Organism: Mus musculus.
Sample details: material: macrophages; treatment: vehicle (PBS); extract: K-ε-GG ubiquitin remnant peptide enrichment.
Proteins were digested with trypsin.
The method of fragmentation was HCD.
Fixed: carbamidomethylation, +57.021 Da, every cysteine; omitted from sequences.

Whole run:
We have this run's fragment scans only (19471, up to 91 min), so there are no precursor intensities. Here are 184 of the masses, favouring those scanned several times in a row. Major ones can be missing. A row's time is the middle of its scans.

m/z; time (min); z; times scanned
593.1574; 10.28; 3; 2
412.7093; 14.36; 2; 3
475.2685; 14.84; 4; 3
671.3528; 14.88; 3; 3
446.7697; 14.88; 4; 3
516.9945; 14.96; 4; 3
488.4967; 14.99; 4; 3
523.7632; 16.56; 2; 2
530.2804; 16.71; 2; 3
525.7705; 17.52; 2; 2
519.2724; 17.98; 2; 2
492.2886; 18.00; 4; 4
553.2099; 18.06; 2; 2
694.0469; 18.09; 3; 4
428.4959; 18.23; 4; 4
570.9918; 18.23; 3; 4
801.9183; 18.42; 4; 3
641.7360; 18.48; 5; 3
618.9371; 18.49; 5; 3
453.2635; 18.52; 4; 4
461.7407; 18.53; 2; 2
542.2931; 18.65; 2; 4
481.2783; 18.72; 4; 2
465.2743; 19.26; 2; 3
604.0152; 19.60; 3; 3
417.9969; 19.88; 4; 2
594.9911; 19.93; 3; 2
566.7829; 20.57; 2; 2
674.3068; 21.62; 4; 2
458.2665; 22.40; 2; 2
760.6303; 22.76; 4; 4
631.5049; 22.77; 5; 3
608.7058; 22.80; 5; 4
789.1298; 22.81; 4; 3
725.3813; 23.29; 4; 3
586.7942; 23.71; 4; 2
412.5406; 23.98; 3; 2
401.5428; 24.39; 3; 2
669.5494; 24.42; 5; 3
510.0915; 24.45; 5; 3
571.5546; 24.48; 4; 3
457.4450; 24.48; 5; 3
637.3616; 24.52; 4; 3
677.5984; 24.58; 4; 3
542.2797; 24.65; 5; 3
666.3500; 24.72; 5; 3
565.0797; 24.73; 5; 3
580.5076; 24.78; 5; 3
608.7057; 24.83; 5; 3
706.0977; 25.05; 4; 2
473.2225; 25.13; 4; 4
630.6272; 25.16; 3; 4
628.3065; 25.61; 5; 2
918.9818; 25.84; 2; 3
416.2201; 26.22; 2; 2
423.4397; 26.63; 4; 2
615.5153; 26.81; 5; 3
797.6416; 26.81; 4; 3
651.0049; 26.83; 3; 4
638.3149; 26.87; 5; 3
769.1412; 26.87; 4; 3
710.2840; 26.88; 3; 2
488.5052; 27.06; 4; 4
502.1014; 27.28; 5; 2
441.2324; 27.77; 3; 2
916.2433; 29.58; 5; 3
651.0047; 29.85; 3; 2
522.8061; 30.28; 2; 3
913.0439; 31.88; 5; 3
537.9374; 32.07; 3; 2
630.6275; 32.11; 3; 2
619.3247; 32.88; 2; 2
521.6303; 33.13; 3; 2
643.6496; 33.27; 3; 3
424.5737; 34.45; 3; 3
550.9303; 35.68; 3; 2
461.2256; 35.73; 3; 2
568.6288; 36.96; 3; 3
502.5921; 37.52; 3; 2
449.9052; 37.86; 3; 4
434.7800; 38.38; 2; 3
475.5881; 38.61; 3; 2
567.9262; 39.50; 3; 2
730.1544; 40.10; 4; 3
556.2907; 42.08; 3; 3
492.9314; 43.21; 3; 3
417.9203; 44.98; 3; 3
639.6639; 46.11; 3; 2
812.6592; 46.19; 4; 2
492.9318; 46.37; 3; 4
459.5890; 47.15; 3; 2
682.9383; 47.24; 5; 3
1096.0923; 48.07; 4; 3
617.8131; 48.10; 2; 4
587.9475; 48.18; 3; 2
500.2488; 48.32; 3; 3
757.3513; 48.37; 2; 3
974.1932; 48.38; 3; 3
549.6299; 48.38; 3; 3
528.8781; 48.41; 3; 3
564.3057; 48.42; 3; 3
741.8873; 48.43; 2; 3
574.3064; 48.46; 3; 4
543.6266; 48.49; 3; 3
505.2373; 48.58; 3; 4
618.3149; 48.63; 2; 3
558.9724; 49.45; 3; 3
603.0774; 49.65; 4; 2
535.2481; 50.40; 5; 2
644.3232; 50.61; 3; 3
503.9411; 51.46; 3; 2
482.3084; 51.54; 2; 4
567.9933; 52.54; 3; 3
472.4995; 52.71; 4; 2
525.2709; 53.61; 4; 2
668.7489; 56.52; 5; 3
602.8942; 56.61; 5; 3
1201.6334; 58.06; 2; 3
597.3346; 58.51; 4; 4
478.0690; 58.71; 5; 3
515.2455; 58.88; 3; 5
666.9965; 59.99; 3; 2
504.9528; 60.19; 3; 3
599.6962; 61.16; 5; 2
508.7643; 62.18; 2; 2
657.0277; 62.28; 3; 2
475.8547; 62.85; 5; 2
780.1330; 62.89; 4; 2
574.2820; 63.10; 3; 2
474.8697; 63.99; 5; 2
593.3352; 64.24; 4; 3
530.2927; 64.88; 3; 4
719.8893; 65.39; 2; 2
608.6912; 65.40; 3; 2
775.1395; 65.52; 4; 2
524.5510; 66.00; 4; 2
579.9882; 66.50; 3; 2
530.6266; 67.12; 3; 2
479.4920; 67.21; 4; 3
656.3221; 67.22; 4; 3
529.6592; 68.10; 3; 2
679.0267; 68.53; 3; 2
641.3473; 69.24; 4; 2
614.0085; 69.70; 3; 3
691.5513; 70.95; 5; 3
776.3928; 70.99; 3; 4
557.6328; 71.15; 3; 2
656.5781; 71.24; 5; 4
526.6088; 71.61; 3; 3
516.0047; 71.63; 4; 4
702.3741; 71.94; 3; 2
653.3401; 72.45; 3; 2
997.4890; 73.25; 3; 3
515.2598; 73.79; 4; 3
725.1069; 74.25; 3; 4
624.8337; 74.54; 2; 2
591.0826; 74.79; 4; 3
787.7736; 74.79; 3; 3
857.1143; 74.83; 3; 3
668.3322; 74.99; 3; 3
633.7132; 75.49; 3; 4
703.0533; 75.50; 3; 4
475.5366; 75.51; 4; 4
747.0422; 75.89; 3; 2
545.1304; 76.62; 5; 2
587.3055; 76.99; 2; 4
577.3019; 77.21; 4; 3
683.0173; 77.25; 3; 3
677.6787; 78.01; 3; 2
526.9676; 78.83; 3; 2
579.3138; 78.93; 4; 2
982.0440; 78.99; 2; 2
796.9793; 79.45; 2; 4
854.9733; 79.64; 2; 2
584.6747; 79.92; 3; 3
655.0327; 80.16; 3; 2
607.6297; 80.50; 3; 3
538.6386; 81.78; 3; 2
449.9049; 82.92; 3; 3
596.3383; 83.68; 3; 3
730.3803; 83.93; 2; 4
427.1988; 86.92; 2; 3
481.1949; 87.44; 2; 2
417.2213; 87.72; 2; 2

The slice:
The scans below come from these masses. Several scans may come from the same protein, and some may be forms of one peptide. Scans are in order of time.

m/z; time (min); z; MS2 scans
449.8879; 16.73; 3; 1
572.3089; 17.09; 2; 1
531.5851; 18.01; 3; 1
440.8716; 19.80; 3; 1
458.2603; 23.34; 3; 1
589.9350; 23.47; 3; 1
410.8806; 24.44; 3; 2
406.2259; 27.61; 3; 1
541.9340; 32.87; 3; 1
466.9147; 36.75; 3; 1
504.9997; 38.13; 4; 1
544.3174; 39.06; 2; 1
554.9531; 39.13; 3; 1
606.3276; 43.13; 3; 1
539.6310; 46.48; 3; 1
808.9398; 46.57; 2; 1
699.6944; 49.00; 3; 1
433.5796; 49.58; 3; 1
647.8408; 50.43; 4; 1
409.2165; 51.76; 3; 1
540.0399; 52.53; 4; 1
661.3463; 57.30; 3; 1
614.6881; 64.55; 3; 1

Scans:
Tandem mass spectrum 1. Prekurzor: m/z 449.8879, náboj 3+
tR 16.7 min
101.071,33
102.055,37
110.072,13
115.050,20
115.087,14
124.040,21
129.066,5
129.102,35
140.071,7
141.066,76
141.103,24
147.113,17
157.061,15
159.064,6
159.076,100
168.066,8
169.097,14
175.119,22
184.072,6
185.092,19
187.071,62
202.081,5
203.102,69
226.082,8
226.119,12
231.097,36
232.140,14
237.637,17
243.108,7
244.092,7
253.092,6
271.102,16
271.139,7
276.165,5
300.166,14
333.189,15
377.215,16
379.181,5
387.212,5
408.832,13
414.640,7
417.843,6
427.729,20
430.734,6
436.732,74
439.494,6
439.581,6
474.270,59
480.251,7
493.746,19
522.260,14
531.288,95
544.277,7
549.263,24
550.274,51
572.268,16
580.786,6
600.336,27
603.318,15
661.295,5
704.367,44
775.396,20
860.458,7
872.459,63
Fragment annotation:
y1 +R: 175.119
y2 +T: 276.165
y3 +T: 377.215
y4 +P: 474.270
y4++: 237.637
y5 +G: 531.288
y7 +SK[+114.0429]: 860.458
y7++: 430.734
b2 +TE: 231.097
y9-H2O++: 550.274
a2: 203.102
imm(Q): 101.071
imm(E): 102.055
First choice: TEQESK[+114.0429]GPTTR
Probability correct: 0.99
Competing matches: n/a

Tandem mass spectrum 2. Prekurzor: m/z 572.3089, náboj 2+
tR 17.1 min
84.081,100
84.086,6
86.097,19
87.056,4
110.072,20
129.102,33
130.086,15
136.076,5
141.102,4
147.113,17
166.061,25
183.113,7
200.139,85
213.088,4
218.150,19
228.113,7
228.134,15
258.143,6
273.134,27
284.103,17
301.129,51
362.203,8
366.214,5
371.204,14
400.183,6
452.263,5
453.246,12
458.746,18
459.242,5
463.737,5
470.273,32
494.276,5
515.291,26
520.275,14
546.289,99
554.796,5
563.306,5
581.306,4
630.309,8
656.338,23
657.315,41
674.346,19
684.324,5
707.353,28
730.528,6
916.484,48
Fragment annotation:
y1 +K: 147.113
y3 +SQ: 362.203
y5 +PS: 546.289
y6 +Q: 674.346
y7 +K[+114.0429]: 916.484
y7++: 458.746
y8++ +L: 515.291
b2 +NL: 228.134
b3 +K[+114.0429]: 470.273
y1-H2O: 129.102
y1-NH3: 130.086
y2-NH3: 258.143
y6-H2O: 656.338
y6-NH3: 657.315
b3-H2O: 452.263
b3-NH3: 453.246
b4-NH3: 581.306
a1: 87.056
a2: 200.139
p-H2O++: 563.306
K[+114.0429]Q internal: 371.204
QPSS internal: 400.183
imm(K-NH3): 84.081
imm(L/I): 86.097
First choice: NLK[+114.0429]QPSSQK
Probability correct: 0.99
Competing matches: n/a

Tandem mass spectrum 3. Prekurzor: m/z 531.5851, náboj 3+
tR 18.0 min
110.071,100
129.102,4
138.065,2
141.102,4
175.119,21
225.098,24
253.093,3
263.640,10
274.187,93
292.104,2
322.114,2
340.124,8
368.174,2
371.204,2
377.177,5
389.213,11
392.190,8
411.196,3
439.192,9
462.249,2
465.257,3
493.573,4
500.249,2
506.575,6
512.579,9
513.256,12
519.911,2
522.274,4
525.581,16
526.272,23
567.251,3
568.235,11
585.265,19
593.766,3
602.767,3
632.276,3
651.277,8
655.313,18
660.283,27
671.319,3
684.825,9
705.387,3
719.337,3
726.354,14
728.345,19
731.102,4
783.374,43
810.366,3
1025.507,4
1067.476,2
Fragment annotation:
y1 +R: 175.119
y2 +V: 274.187
y3 +D: 389.213
y4 +H: 526.272
y4++: 263.640
y5 +E: 655.313
y6 +A: 726.354
y7 +G: 783.374
y7++: 392.190
y8 +K[+114.0429]: 1025.507
y8++: 513.256
y11++ +DVE: 684.825
y12++ +S: 728.345
b2 +HS: 225.098
b3 +D: 340.124
b4 +V: 439.192
b5 +E: 568.235
b6 +K[+114.0429]: 810.366
b9 +GAE: 1067.476
b10++ +H: 602.767
b11++ +D: 660.283
y3-H2O: 371.204
y12-H2O++: 719.337
b3-H2O: 322.114
b10-H2O++: 593.766
b11-H2O++: 651.277
a4: 411.196
p-H2O+++: 525.581
HD internal: 253.093
EK[+114.0429]GA internal: 500.249
imm(H): 110.071
First choice: HSDVEK[+114.0429]GAEHDVR
Probability correct: 0.99
Competing matches: n/a

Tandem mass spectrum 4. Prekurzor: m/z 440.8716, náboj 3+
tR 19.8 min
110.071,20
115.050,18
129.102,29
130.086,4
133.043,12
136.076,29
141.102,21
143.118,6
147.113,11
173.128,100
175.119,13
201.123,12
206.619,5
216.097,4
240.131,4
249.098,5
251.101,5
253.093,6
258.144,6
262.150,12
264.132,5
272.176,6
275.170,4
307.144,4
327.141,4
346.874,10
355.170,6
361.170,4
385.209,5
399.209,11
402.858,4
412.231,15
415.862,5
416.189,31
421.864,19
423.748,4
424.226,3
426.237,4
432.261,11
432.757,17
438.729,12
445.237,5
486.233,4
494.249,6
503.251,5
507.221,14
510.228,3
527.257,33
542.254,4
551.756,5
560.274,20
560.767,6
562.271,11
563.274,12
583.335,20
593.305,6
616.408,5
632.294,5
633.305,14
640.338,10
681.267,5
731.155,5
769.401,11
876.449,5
Fragment annotation:
y1 +K: 147.113
y2 +Q: 275.170
y3 +H: 412.231
y3++: 206.619
y4 +D: 527.257
y4++: 264.132
y5 +I: 640.338
b4: 681.267
y1-H2O: 129.102
y1-NH3: 130.086
y2-NH3: 258.144
y4-NH3: 510.228
a1: 133.043
imm(H): 110.071
imm(Y): 136.076
First choice: CK[+114.0429]DYIDHQK
Probability correct: 0.99
Competing matches: n/a

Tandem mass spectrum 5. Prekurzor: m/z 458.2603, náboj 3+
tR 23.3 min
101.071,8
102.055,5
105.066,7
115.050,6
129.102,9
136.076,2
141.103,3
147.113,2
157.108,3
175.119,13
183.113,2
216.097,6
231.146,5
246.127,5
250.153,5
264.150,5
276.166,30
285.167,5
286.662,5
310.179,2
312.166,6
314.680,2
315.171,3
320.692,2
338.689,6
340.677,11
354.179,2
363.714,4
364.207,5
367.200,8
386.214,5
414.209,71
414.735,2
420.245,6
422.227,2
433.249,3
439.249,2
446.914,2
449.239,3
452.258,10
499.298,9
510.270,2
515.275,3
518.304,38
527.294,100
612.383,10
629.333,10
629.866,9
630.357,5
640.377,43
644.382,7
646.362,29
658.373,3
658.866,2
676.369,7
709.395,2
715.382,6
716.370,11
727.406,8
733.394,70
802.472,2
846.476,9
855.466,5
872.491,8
Fragment annotation:
y1 +R: 175.119
y2 +T: 276.166
y3 +K[+114.0429]: 518.304
y4 +Q: 646.362
y5 +S: 733.394
y5++: 367.200
y6 +L: 846.476
b2 +RQ: 285.167
b3 +E: 414.209
b4 +L: 527.294
b4++: 264.150
b5 +L: 640.377
b5++: 320.692
b6 +S: 727.406
b6++: 364.207
b7 +Q: 855.466
y1-H2O: 157.108
y4-NH3: 629.333
y4-H2O++: 314.680
y4-NH3++: 315.171
y5-H2O: 715.382
y5-NH3: 716.370
y6-H2O++: 414.735
b4-NH3: 510.270
b6-H2O: 709.395
a3: 386.214
a4: 499.298
a5: 612.383
p-H2O+++: 452.258
SQ internal: 216.097
imm(Q): 101.071
imm(E): 102.055
First choice: RQELLSQK[+114.0429]TR
Probability correct: 0.99
Competing matches: n/a

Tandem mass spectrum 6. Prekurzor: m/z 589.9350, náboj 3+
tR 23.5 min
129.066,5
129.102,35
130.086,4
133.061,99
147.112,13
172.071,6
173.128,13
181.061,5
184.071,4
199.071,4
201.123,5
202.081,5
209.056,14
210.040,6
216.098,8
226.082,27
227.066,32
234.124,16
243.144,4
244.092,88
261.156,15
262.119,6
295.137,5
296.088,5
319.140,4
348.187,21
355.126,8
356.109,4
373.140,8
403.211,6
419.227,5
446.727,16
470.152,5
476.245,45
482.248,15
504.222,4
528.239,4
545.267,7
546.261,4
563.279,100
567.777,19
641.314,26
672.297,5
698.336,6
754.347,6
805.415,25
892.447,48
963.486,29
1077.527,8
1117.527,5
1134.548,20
Fragment annotation:
y1 +K: 147.112
y2 +N: 261.156
y3 +S: 348.187
y4 +A: 419.227
y5 +G: 476.245
y6 +S: 563.279
y7 +K[+114.0429]: 805.415
y7++: 403.211
y8 +S: 892.447
y8++: 446.727
y9 +A: 963.486
y9++: 482.248
y10 +N: 1077.527
y11 +G: 1134.548
y11++: 567.777
y12++ +F: 641.314
y13++ +N: 698.336
b2 +DQ: 244.092
b3 +E: 373.140
y1-H2O: 129.102
y1-NH3: 130.086
y2-H2O: 243.144
y6-H2O: 545.267
y11-NH3: 1117.527
y14-NH3++: 754.347
b2-H2O: 226.082
b2-NH3: 227.066
b3-H2O: 355.126
b3-NH3: 356.109
b4-NH3: 470.152
a2: 216.098
GA internal: 129.066
GN internal: 172.071
SN-H2O internal: 184.071
SN internal: 202.081
NF-CO internal: 234.124
NF internal: 262.119
NFG internal: 319.140
First choice: DQENFGNASK[+114.0429]SGASNK
Probability correct: 0.99
Competing matches: n/a

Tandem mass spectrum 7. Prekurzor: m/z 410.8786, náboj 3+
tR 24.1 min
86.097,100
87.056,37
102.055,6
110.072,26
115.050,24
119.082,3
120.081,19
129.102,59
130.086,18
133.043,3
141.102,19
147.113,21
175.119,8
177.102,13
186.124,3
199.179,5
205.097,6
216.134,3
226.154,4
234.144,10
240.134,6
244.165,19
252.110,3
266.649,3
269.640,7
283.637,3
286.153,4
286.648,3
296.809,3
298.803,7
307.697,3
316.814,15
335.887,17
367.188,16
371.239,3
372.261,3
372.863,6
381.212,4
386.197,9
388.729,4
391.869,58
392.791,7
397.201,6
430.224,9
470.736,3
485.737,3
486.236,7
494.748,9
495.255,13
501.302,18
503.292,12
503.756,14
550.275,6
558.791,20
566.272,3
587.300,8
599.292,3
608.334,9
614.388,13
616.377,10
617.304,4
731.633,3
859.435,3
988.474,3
Fragment annotation:
y1 +K: 147.113
y2 +S: 234.144
y3 +F: 381.212
y4 +N: 495.255
y5 +L: 608.334
y7 +NH: 859.435
y7++: 430.224
y8 +E: 988.474
y8++: 494.748
b3 +K[+114.0429]EN: 486.236
y1-H2O: 129.102
y1-NH3: 130.086
y2-H2O: 216.134
y8-H2O++: 485.737
imm(L/I): 86.097
imm(N): 87.056
imm(E): 102.055
imm(H): 110.072
imm(F): 120.081
First choice: K[+114.0429]ENHLNFSK
Probability correct: 0.99
Competing matches: n/a

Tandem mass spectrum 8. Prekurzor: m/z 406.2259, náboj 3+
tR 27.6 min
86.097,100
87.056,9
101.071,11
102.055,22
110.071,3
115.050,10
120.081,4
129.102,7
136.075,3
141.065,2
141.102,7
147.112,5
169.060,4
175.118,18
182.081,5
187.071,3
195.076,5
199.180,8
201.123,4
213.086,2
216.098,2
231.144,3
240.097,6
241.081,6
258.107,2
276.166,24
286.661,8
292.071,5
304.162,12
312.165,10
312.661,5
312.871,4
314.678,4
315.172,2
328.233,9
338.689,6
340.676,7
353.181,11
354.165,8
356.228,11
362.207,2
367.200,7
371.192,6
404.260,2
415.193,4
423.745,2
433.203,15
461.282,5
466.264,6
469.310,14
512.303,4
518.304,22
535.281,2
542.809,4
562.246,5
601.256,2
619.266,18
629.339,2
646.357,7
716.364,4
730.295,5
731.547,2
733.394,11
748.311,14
Against scan 5, this peptide measures about 156.10 Da lighter. Recurring here: scan 5's y1, y2, y3, y4, y5 and y5++. Shifted by that mass: that scan's b3 to 258.107 (b2 here), b4 to 371.192 (b3 here).
Fragment annotation:
y1 +R: 175.118
y2 +T: 276.166
y3 +K[+114.0429]: 518.304
y4 +Q: 646.357
y5 +S: 733.394
y5++: 367.200
y6++ +L: 423.745
b2 +QE: 258.107
b3 +L: 371.192
y4-NH3: 629.339
y4-H2O++: 314.678
y4-NH3++: 315.172
y5-NH3: 716.364
b2-H2O: 240.097
b2-NH3: 241.081
b3-H2O: 353.181
b3-NH3: 354.165
b4-H2O: 466.264
a1: 101.071
LS internal: 201.123
SQ internal: 216.098
imm(L/I): 86.097
imm(E): 102.055
First choice: QELLSQK[+114.0429]TR
Probability correct: 0.99
Competing matches: n/a

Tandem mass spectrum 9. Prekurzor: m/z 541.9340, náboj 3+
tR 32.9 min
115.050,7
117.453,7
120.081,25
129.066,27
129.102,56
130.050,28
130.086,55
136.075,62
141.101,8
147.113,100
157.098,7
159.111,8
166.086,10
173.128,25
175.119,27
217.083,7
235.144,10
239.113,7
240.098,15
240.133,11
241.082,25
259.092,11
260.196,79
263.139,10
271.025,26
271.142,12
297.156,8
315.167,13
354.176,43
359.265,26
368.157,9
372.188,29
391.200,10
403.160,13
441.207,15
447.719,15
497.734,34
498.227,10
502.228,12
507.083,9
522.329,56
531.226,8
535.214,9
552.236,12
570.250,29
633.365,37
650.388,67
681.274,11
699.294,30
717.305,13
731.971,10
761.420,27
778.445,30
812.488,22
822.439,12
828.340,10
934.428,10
Fragment annotation:
y1 +K: 147.113
y2 +I: 260.196
y3 +V: 359.265
y4 +Y: 522.329
y5 +Q: 650.388
y6 +Q: 778.445
b2 +EK[+114.0429]: 372.188
b5 +SEE: 717.305
y1-H2O: 129.102
y1-NH3: 130.086
y5-NH3: 633.365
y6-NH3: 761.420
b2-H2O: 354.176
b3-H2O: 441.207
b4-H2O: 570.250
b5-H2O: 699.294
b6-H2O: 828.340
SE internal: 217.083
YV-CO internal: 235.144
EE-H2O internal: 241.082
EE internal: 259.092
YV internal: 263.139
QYV internal: 391.200
imm(Y): 136.075
First choice: EK[+114.0429]SEEEQQYVIK
Probability correct: 0.99
Competing matches: n/a

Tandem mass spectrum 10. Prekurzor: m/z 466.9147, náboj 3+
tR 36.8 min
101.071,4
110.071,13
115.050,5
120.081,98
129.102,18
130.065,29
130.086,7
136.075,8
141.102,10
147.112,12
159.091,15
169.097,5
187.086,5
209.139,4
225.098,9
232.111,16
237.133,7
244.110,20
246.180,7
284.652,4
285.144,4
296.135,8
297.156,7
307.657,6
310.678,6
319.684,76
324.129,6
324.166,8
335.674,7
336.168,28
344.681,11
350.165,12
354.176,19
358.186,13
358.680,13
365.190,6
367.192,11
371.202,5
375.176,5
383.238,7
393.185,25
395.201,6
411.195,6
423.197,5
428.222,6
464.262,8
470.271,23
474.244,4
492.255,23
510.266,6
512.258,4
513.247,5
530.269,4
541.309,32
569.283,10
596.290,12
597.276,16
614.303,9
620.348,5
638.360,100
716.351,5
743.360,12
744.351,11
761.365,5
Fragment annotation:
y1 +K: 147.112
y2 +V: 246.180
y3 +H: 383.238
y4 +S: 470.271
y5 +A: 541.309
y6 +P: 638.360
y6++: 319.684
b2 +QK[+114.0429]: 371.202
b3 +G: 428.222
b4 +W: 614.303
b4++: 307.657
b5 +F: 761.365
y1-H2O: 129.102
y1-NH3: 130.086
y6-H2O: 620.348
y6-H2O++: 310.678
b2-NH3: 354.176
b3-NH3: 411.195
b4-H2O: 596.290
b4-NH3: 597.276
b5-H2O: 743.360
b5-NH3: 744.351
a1: 101.071
PA-CO internal: 141.102
PA internal: 169.097
HV-CO internal: 209.139
SH internal: 225.098
HV internal: 237.133
GW internal: 244.110
ASH internal: 296.135
SHV internal: 324.166
PASH internal: 393.185
ASHV internal: 395.201
PASHV internal: 492.255
imm(H): 110.071
imm(F): 120.081
imm(W): 159.091
First choice: QK[+114.0429]GWFPASHVK
Probability correct: 0.99
Competing matches: n/a

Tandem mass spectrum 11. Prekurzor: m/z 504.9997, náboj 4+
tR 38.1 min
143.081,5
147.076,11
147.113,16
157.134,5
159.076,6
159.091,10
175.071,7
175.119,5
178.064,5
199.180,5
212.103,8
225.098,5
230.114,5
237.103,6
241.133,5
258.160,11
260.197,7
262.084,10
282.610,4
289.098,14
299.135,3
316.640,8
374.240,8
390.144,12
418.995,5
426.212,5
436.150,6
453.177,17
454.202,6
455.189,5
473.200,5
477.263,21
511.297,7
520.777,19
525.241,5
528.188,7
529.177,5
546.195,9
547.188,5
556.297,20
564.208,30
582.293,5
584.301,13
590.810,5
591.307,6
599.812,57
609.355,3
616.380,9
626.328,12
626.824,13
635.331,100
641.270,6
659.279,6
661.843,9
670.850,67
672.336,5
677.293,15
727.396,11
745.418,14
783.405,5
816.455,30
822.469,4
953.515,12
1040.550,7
Fragment annotation:
y1 +K: 147.113
y2 +L: 260.197
y3 +N: 374.240
y4 +K[+114.0429]: 616.380
y5 +E: 745.418
y6 +A: 816.455
y7 +H: 953.515
y7++: 477.263
y8 +S: 1040.550
y8++: 520.777
y9++ +A: 556.297
y10++ +S: 599.812
y11++ +A: 635.331
y12++ +A: 670.850
y13++ +L: 727.396
b2 +SS: 175.071
b4 +TC: 436.150
b5 +Q: 564.208
b6 +L: 677.293
y10-H2O++: 590.810
y11-H2O++: 626.328
y11-NH3++: 626.824
y12-H2O++: 661.843
b5-H2O: 546.195
b5-NH3: 547.188
b6-H2O: 659.279
a2: 147.076
AA internal: 143.081
AS internal: 159.076
AAS-H2O internal: 212.103
SH internal: 225.098
AAS internal: 230.114
TC internal: 262.084
CQ internal: 289.098
TCQ internal: 390.144
y10-H2O++ 13C: 591.307
First choice: SSTCQLAASASHAEK[+114.0429]NLK
Probability correct: 0.99
Competing matches: n/a

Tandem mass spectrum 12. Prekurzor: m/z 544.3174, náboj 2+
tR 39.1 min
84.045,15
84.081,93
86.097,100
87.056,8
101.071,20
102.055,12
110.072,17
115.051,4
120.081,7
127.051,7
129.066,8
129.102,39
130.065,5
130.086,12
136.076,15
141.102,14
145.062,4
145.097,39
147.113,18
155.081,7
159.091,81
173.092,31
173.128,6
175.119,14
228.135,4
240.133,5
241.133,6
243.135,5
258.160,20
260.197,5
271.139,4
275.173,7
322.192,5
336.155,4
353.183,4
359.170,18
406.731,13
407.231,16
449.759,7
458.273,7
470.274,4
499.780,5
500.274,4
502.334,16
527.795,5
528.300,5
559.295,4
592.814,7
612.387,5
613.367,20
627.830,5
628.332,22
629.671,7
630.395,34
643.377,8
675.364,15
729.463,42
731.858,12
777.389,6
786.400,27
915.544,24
Fragment annotation:
y1 +K: 147.113
y2 +I: 260.197
y3 +K[+114.0429]: 502.334
y4 +Q: 630.395
y5 +V: 729.463
y6 +W: 915.544
y6++: 458.273
b2 +TA: 173.092
b3 +W: 359.170
y1-H2O: 129.102
y1-NH3: 130.086
y4-H2O: 612.387
y4-NH3: 613.367
y6-NH3++: 449.759
b2-H2O: 155.081
a2: 145.097
VQ internal: 228.135
VQK[+114.0429] internal: 470.274
imm(Q-NH3): 84.045
imm(K-NH3): 84.081
imm(L/I): 86.097
imm(Q): 101.071
imm(W): 159.091
First choice: TAWVQK[+114.0429]IK
Probability correct: 0.99
Competing matches: n/a

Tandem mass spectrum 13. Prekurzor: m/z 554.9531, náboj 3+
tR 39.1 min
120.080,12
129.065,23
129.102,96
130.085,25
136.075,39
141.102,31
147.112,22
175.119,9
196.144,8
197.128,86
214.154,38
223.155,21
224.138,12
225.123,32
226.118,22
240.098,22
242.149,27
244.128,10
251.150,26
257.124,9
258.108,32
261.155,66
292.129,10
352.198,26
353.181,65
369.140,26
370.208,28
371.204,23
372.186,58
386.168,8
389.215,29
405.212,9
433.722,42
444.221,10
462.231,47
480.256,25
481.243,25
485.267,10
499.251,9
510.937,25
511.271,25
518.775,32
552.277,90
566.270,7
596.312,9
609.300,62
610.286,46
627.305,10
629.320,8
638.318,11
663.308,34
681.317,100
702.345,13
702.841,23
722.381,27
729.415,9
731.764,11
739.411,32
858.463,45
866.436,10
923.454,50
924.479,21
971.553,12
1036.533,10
Fragment annotation:
y1 +K: 147.112
y2 +N: 261.155
y3 +Q: 389.215
y4 +Y: 552.277
y5 +E: 681.317
y6 +K[+114.0429]: 923.454
y6++: 462.231
y7 +L: 1036.533
y7++: 518.775
b2 +QL: 242.149
b3 +Q: 370.208
b5 +QE: 627.305
y1-H2O: 129.102
y1-NH3: 130.085
y2-NH3: 244.128
y3-H2O: 371.204
y3-NH3: 372.186
y5-H2O: 663.308
y9-H2O++: 638.318
y10-H2O++: 702.345
y10-NH3++: 702.841
b2-H2O: 224.138
b2-NH3: 225.123
b3-H2O: 352.198
b3-NH3: 353.181
b4-H2O: 480.256
b4-NH3: 481.243
b5-H2O: 609.300
b5-NH3: 610.286
b6-H2O: 722.381
a2: 214.154
QE-H2O internal: 240.098
QQ internal: 257.124
QE internal: 258.108
YQ internal: 292.129
QQE internal: 386.168
ELK[+114.0429] internal: 485.267
LQQE internal: 499.251
imm(Y): 136.075
First choice: QLQQELK[+114.0429]EYQNK
Probability correct: 0.99
Competing matches: n/a

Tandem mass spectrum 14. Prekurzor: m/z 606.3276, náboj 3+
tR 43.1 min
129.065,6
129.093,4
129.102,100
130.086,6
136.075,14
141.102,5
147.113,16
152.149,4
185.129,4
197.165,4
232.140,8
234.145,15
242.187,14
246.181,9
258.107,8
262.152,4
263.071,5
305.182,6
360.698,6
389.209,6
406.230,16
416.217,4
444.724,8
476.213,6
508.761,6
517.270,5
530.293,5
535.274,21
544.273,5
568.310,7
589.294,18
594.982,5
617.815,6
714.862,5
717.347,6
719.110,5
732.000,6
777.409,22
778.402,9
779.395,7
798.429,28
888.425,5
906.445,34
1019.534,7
Fragment annotation:
y1 +K: 147.113
y2 +S: 234.145
y3 +A: 305.182
y4 +T: 406.230
y5 +E: 535.274
y6 +K[+114.0429]: 777.409
y6++: 389.209
y7 +E: 906.445
y8 +L: 1019.534
b2 +LK: 242.187
b7: 798.429
y1-H2O: 129.102
y1-NH3: 130.086
y7-H2O++: 444.724
y12-H2O++: 714.862
y13-H2O++: 779.395
AL internal: 185.129
EQ internal: 258.107
K[+114.0429]ETA internal: 544.273
First choice: LKEQLDALEK[+114.0429]ETASK
Probability correct: 0.99
Competing matches: n/a

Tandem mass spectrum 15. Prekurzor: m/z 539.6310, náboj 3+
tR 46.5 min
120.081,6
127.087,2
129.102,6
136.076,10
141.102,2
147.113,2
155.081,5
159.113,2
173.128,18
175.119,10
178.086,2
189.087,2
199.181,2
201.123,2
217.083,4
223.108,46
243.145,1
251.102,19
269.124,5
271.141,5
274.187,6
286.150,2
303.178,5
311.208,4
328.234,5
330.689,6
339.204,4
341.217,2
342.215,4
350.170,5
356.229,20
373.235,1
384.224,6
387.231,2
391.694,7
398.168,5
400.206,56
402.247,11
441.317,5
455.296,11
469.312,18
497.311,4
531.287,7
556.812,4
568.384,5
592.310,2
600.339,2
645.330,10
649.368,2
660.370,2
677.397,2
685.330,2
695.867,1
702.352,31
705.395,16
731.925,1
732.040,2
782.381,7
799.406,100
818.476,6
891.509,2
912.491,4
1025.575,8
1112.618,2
Fragment annotation:
y1 +R: 175.119
y2 +Q: 303.178
y3 +V: 402.247
y4 +E: 531.287
y5 +N: 645.330
y6 +G: 702.352
y7 +P: 799.406
y7++: 400.206
y8 +I: 912.491
y9 +L: 1025.575
b2 +SY: 251.102
b3 +V: 350.170
b4 +K[+114.0429]: 592.310
b5 +L: 705.395
b6 +I: 818.476
y2-NH3: 286.150
y6-NH3: 685.330
y7-NH3: 782.381
y7-NH3++: 391.694
a2: 223.108
a5: 677.397
PG-CO internal: 127.087
PG internal: 155.081
PGN internal: 269.124
K[+114.0429]L-CO internal: 328.234
VK[+114.0429] internal: 342.215
K[+114.0429]L internal: 356.229
PGNE internal: 398.168
VK[+114.0429]L internal: 455.296
K[+114.0429]LI internal: 469.312
VK[+114.0429]LI internal: 568.384
imm(Y): 136.076
First choice: SYVK[+114.0429]LIPGNEVQR
Probability correct: 0.99
Competing matches: n/a

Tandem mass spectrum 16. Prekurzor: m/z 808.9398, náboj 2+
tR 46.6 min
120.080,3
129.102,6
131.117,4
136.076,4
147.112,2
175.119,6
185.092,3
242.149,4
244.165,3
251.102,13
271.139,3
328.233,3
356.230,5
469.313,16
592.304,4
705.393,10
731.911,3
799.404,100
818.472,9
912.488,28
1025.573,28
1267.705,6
Same neutral mass as scan 15, at another charge and at about the same time. Recurring here: scan 15's b2, b4, b5, b6, y1, y7, y8 and y9.
Fragment annotation:
y1 +R: 175.119
y7: 799.404
y8 +I: 912.488
y9 +L: 1025.573
y10 +K[+114.0429]: 1267.705
b2 +SY: 251.102
b4 +VK[+114.0429]: 592.304
b5 +L: 705.393
b6 +I: 818.472
K[+114.0429]L-CO internal: 328.233
K[+114.0429]L internal: 356.230
K[+114.0429]LI internal: 469.313
imm(Y): 136.076
First choice: SYVK[+114.0429]LIPGNEVQR
Probability correct: 0.99
Competing matches: n/a

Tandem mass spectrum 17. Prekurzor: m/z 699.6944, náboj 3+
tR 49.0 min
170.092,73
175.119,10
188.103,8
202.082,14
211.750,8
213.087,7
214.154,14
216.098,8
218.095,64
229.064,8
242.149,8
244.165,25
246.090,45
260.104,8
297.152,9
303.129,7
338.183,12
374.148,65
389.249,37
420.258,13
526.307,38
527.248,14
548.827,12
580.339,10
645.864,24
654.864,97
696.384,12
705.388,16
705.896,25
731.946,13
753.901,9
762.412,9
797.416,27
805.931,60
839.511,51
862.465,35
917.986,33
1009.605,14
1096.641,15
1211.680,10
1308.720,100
Fragment annotation:
y2 +K[+114.0429]K: 389.249
y3 +H: 526.307
y6 +SLL: 839.511
y6++: 420.258
y8 +GI: 1009.605
y9 +S: 1096.641
y9++: 548.827
y10 +D: 1211.680
y11 +P: 1308.720
y11++: 654.864
y12++ +T: 705.388
y13++ +N: 762.412
y14++ +S: 805.931
y15++ +L: 862.465
b2 +NM: 246.090
b3 +Q: 374.148
y11-H2O++: 645.864
y12-H2O++: 696.384
y13-NH3++: 753.901
y14-NH3++: 797.416
y16-NH3++: 917.986
b2-NH3: 229.064
a2: 218.095
NT-CO internal: 188.103
SN internal: 202.082
PD internal: 213.087
QL-CO internal: 214.154
NT internal: 216.098
QL internal: 242.149
MQ internal: 260.104
SNT internal: 303.129
y12++ 13C: 705.896
First choice: NMQLSNTPDSGISLLHK[+114.0429]K
Probability correct: 0.95
Competing matches: n/a

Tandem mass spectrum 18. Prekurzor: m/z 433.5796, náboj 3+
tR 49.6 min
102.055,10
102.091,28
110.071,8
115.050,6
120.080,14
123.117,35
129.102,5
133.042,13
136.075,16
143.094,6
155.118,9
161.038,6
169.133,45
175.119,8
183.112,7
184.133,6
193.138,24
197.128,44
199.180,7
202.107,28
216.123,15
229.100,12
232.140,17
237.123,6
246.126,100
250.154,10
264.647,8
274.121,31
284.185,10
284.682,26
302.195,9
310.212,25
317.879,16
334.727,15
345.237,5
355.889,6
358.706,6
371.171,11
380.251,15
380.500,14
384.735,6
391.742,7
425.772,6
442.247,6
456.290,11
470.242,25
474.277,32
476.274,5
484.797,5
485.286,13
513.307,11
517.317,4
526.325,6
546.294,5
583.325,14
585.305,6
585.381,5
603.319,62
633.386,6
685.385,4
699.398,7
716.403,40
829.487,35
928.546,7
Fragment annotation:
y1 +R: 175.119
y2 +G: 232.140
y3 +K[+114.0429]: 474.277
y4 +E: 603.319
y5 +L: 716.403
y5++: 358.706
y6 +L: 829.487
y7 +V: 928.546
y8++ +P: 513.307
b2 +CL: 274.121
b3 +P: 371.171
b4 +V: 470.242
b5 +L: 583.325
y4-H2O: 585.305
a1: 133.042
a2: 246.126
a4: 442.247
PV-CO internal: 169.133
PV internal: 197.128
LPV internal: 310.212
imm(E): 102.055
First choice: CLPVLLEK[+114.0429]GR
Probability correct: 0.99
Competing matches: n/a

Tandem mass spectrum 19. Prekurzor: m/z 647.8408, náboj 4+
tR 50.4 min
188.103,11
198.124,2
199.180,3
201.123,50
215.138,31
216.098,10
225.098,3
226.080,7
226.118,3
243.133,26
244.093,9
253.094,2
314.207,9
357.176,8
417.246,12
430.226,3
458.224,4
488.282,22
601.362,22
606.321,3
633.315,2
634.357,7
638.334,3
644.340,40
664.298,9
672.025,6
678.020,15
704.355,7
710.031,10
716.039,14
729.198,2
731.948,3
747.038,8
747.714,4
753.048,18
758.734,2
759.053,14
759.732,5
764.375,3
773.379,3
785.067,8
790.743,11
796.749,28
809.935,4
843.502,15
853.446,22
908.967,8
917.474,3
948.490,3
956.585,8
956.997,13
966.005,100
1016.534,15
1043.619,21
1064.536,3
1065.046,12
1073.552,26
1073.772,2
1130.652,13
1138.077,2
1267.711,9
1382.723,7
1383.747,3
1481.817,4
Fragment annotation:
y3 +LER: 417.246
y4 +A: 488.282
y5 +L: 601.362
y6 +K[+114.0429]: 843.502
y7 +L: 956.585
y8 +S: 1043.619
y9 +S: 1130.652
y10 +H: 1267.711
y10++: 634.357
y11 +D: 1382.723
y12 +V: 1481.817
y13++ +H: 809.935
y14++ +S: 853.446
y15++ +Q: 917.474
y16++ +P: 966.005
y16+++: 644.340
y17++ +T: 1016.534
y17+++: 678.020
y18++ +N: 1073.552
y18+++: 716.039
y19++ +E: 1138.077
y19+++: 759.053
y20+++ +L: 796.749
b2 +SI: 201.123
b3 +L: 314.207
b14++: 773.379
y15-NH3++: 908.967
y16-H2O++: 956.997
y18-H2O++: 1064.536
y18-NH3++: 1065.046
NT-CO internal: 188.103
PQ-CO internal: 198.124
LE-CO internal: 215.138
NT internal: 216.098
SH internal: 225.098
EN-H2O internal: 226.080
PQ internal: 226.118
LE internal: 243.133
EN internal: 244.093
DH internal: 253.094
LEN internal: 357.176
LENT internal: 458.224
First choice: SILENTPQSHVDHSSLK[+114.0429]LALER
Probability correct: 0.99
Competing matches: n/a

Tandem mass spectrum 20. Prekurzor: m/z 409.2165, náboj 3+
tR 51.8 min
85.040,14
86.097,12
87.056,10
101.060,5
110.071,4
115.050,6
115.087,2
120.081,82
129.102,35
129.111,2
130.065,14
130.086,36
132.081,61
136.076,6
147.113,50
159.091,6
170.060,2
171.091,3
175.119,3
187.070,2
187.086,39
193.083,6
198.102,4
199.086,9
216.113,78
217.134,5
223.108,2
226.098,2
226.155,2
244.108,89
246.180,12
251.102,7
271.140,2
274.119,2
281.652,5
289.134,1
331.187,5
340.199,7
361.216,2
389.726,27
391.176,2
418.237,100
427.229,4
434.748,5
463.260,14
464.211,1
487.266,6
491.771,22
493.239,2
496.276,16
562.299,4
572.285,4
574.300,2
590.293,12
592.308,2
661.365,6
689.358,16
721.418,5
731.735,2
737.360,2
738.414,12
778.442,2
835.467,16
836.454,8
Fragment annotation:
y1 +K: 147.113
y2 +V: 246.180
y4 +SY: 496.276
y5 +K[+114.0429]: 738.414
y6 +P: 835.467
y6++: 418.237
y7++ +F: 491.771
b2 +GW: 244.108
b3 +F: 391.176
y1-H2O: 129.102
y1-NH3: 130.086
b2-H2O: 226.098
a2: 216.113
SY-CO internal: 223.108
SY internal: 251.102
PK[+114.0429] internal: 340.199
PK[+114.0429]S internal: 427.229
FPK[+114.0429] internal: 487.266
K[+114.0429]SY internal: 493.239
FPK[+114.0429]S internal: 574.300
PK[+114.0429]SY internal: 590.293
K[+114.0429]SYV internal: 592.308
PK[+114.0429]SYV internal: 689.358
imm(F): 120.081
imm(Y): 136.076
imm(W): 159.091
First choice: GWFPK[+114.0429]SYVK
Probability correct: 0.99
Competing matches: n/a

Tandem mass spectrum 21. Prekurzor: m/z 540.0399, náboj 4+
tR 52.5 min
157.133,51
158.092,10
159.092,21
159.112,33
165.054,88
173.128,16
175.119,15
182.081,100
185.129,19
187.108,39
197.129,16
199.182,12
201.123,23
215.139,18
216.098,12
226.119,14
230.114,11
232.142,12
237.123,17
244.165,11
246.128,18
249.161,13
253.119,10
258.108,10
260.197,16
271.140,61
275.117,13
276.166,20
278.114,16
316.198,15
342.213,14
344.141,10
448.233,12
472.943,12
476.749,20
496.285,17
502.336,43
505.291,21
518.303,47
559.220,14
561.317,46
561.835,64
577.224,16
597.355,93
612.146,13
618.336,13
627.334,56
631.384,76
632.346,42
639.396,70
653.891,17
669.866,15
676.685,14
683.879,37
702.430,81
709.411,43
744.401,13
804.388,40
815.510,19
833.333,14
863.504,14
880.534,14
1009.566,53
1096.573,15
Fragment annotation:
y2 +IK: 260.197
y3 +K[+114.0429]: 502.336
y4 +H: 639.396
y6 +QL: 880.534
y7 +E: 1009.566
y7++: 505.291
y8++ +L: 561.835
y9++ +A: 597.355
y10++ +L: 653.891
y6-NH3: 863.504
y7-H2O++: 496.285
y11-NH3++: 709.411
b5-H2O: 577.224
b7-H2O: 833.333
First choice: ESYNTQQLALEQLHK[+114.0429]IK
Probability correct: 0.95
Competing matches: n/a

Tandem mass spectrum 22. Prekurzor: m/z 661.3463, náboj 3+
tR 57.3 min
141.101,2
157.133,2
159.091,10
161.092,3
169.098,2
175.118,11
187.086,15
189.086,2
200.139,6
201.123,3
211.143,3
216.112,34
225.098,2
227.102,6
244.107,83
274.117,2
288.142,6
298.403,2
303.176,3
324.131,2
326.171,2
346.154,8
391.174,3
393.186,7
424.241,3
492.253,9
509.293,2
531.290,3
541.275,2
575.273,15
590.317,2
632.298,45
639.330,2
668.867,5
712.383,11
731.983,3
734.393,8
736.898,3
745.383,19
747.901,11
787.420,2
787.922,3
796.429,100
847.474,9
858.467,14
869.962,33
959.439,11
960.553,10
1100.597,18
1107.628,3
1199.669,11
Fragment annotation:
y1 +R: 175.118
y5: 575.273
y5++: 288.142
y6 +G: 632.298
y7 +L: 745.383
y8 +L: 858.467
y9 +K[+114.0429]: 1100.597
y10 +V: 1199.669
y11++ +H: 668.867
y12++ +S: 712.383
y13++ +A: 747.901
y14+++ +P: 531.290
y15++ +F: 869.962
b2 +GW: 244.107
b3 +F: 391.174
b14-H2O++: 787.420
a2: 216.112
PA-CO internal: 141.101
PA internal: 169.098
SH internal: 225.098
PASH internal: 393.186
PASHV internal: 492.253
PASHVK[+114.0429] internal: 734.393
imm(W): 159.091
b14-H2O++ 13C: 787.922
First choice: GWFPASHVK[+114.0429]LLGPSSER
Probability correct: 0.99
Competing matches: n/a

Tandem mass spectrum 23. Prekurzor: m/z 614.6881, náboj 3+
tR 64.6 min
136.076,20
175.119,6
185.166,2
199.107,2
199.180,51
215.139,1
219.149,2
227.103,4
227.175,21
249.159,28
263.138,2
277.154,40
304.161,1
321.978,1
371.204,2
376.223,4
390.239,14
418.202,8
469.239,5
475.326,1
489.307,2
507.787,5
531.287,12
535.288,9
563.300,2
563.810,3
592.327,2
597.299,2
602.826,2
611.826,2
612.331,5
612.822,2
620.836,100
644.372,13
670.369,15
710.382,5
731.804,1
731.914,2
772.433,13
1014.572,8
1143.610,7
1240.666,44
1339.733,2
Fragment annotation:
y1 +R: 175.119
y2 +E: 304.161
y3 +N: 418.202
y4 +L: 531.287
y5 +L: 644.372
y6 +Q: 772.433
y7 +K[+114.0429]: 1014.572
y7++: 507.787
y8 +E: 1143.610
y9 +P: 1240.666
y9++: 620.836
y10 +V: 1339.733
y10++: 670.369
b2 +LI: 227.175
b3 +Y: 390.239
y8-H2O++: 563.300
y9-H2O++: 611.826
a2: 199.180
PE-CO internal: 199.107
PE internal: 227.103
IY-CO internal: 249.159
IY internal: 277.154
K[+114.0429]Q internal: 371.204
YLV internal: 376.223
PEK[+114.0429] internal: 469.239
IYLV internal: 489.307
PEK[+114.0429]Q internal: 597.299
PEK[+114.0429]QL internal: 710.382
imm(Y): 136.076
First choice: LIYLVPEK[+114.0429]QLLNER
Probability correct: 0.99
Competing matches: n/a

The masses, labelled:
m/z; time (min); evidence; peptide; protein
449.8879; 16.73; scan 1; TEQESK[+114.0429]GPTTR; Itsn2
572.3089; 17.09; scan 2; NLK[+114.0429]QPSSQK; Znf451
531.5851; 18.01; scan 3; HSDVEK[+114.0429]GAEHDVR; Znf451
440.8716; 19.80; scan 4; CK[+114.0429]DYIDHQK; Znf451
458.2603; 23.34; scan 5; RQELLSQK[+114.0429]TR; Itsn2
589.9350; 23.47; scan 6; DQENFGNASK[+114.0429]SGASNK; Itsn2
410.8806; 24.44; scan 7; K[+114.0429]ENHLNFSK; Itsn2
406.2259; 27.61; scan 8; QELLSQK[+114.0429]TR; Itsn2
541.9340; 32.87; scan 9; EK[+114.0429]SEEEQQYVIK; Znf451
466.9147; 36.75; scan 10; QK[+114.0429]GWFPASHVK; Itsn2
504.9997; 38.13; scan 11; SSTCQLAASASHAEK[+114.0429]NLK; Znf451
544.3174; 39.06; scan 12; TAWVQK[+114.0429]IK; Itsn2 (or a close relative)
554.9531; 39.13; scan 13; QLQQELK[+114.0429]EYQNK; Itsn2
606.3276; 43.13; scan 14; LKEQLDALEK[+114.0429]ETASK; Itsn2
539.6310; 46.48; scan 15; SYVK[+114.0429]LIPGNEVQR; Itsn2
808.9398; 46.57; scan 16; SYVK[+114.0429]LIPGNEVQR; Itsn2
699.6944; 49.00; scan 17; NMQLSNTPDSGISLLHK[+114.0429]K; Itsn2
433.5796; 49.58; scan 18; CLPVLLEK[+114.0429]GR; Znf451
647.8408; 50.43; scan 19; SILENTPQSHVDHSSLK[+114.0429]LALER; Itsn2
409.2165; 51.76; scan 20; GWFPK[+114.0429]SYVK; Itsn2 (or a close relative)
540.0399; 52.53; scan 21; ESYNTQQLALEQLHK[+114.0429]IK; Itsn2
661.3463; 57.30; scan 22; GWFPASHVK[+114.0429]LLGPSSER; Itsn2
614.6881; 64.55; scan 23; LIYLVPEK[+114.0429]QLLNER; Itsn2

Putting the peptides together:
- Scans 1, 5, 6, 7, 8, 10, 12, 13, 14, 15, 16, 17, 19, 20, 21, 22 and 23: 16 peptides of Intersectin-2 (Itsn2, Q9Z0R6). These scans cover residues 468-477, 540-565, 568-585, 596-610, 626-642, 867-875, 898-915, 999-1014, 1064-1082, 1325-1346, 1495-1502 and 1622-1632 of its 1659 residues. 2 of the peptides could also come from a close relative.
- Scans 2, 3, 4, 9, 11 and 18: 6 peptides of E3 SUMO-protein ligase ZNF451 (Znf451, Q8C0P7). These scans cover residues 67-75, 739-748, 777-788 and 826-862 of its 1056 residues.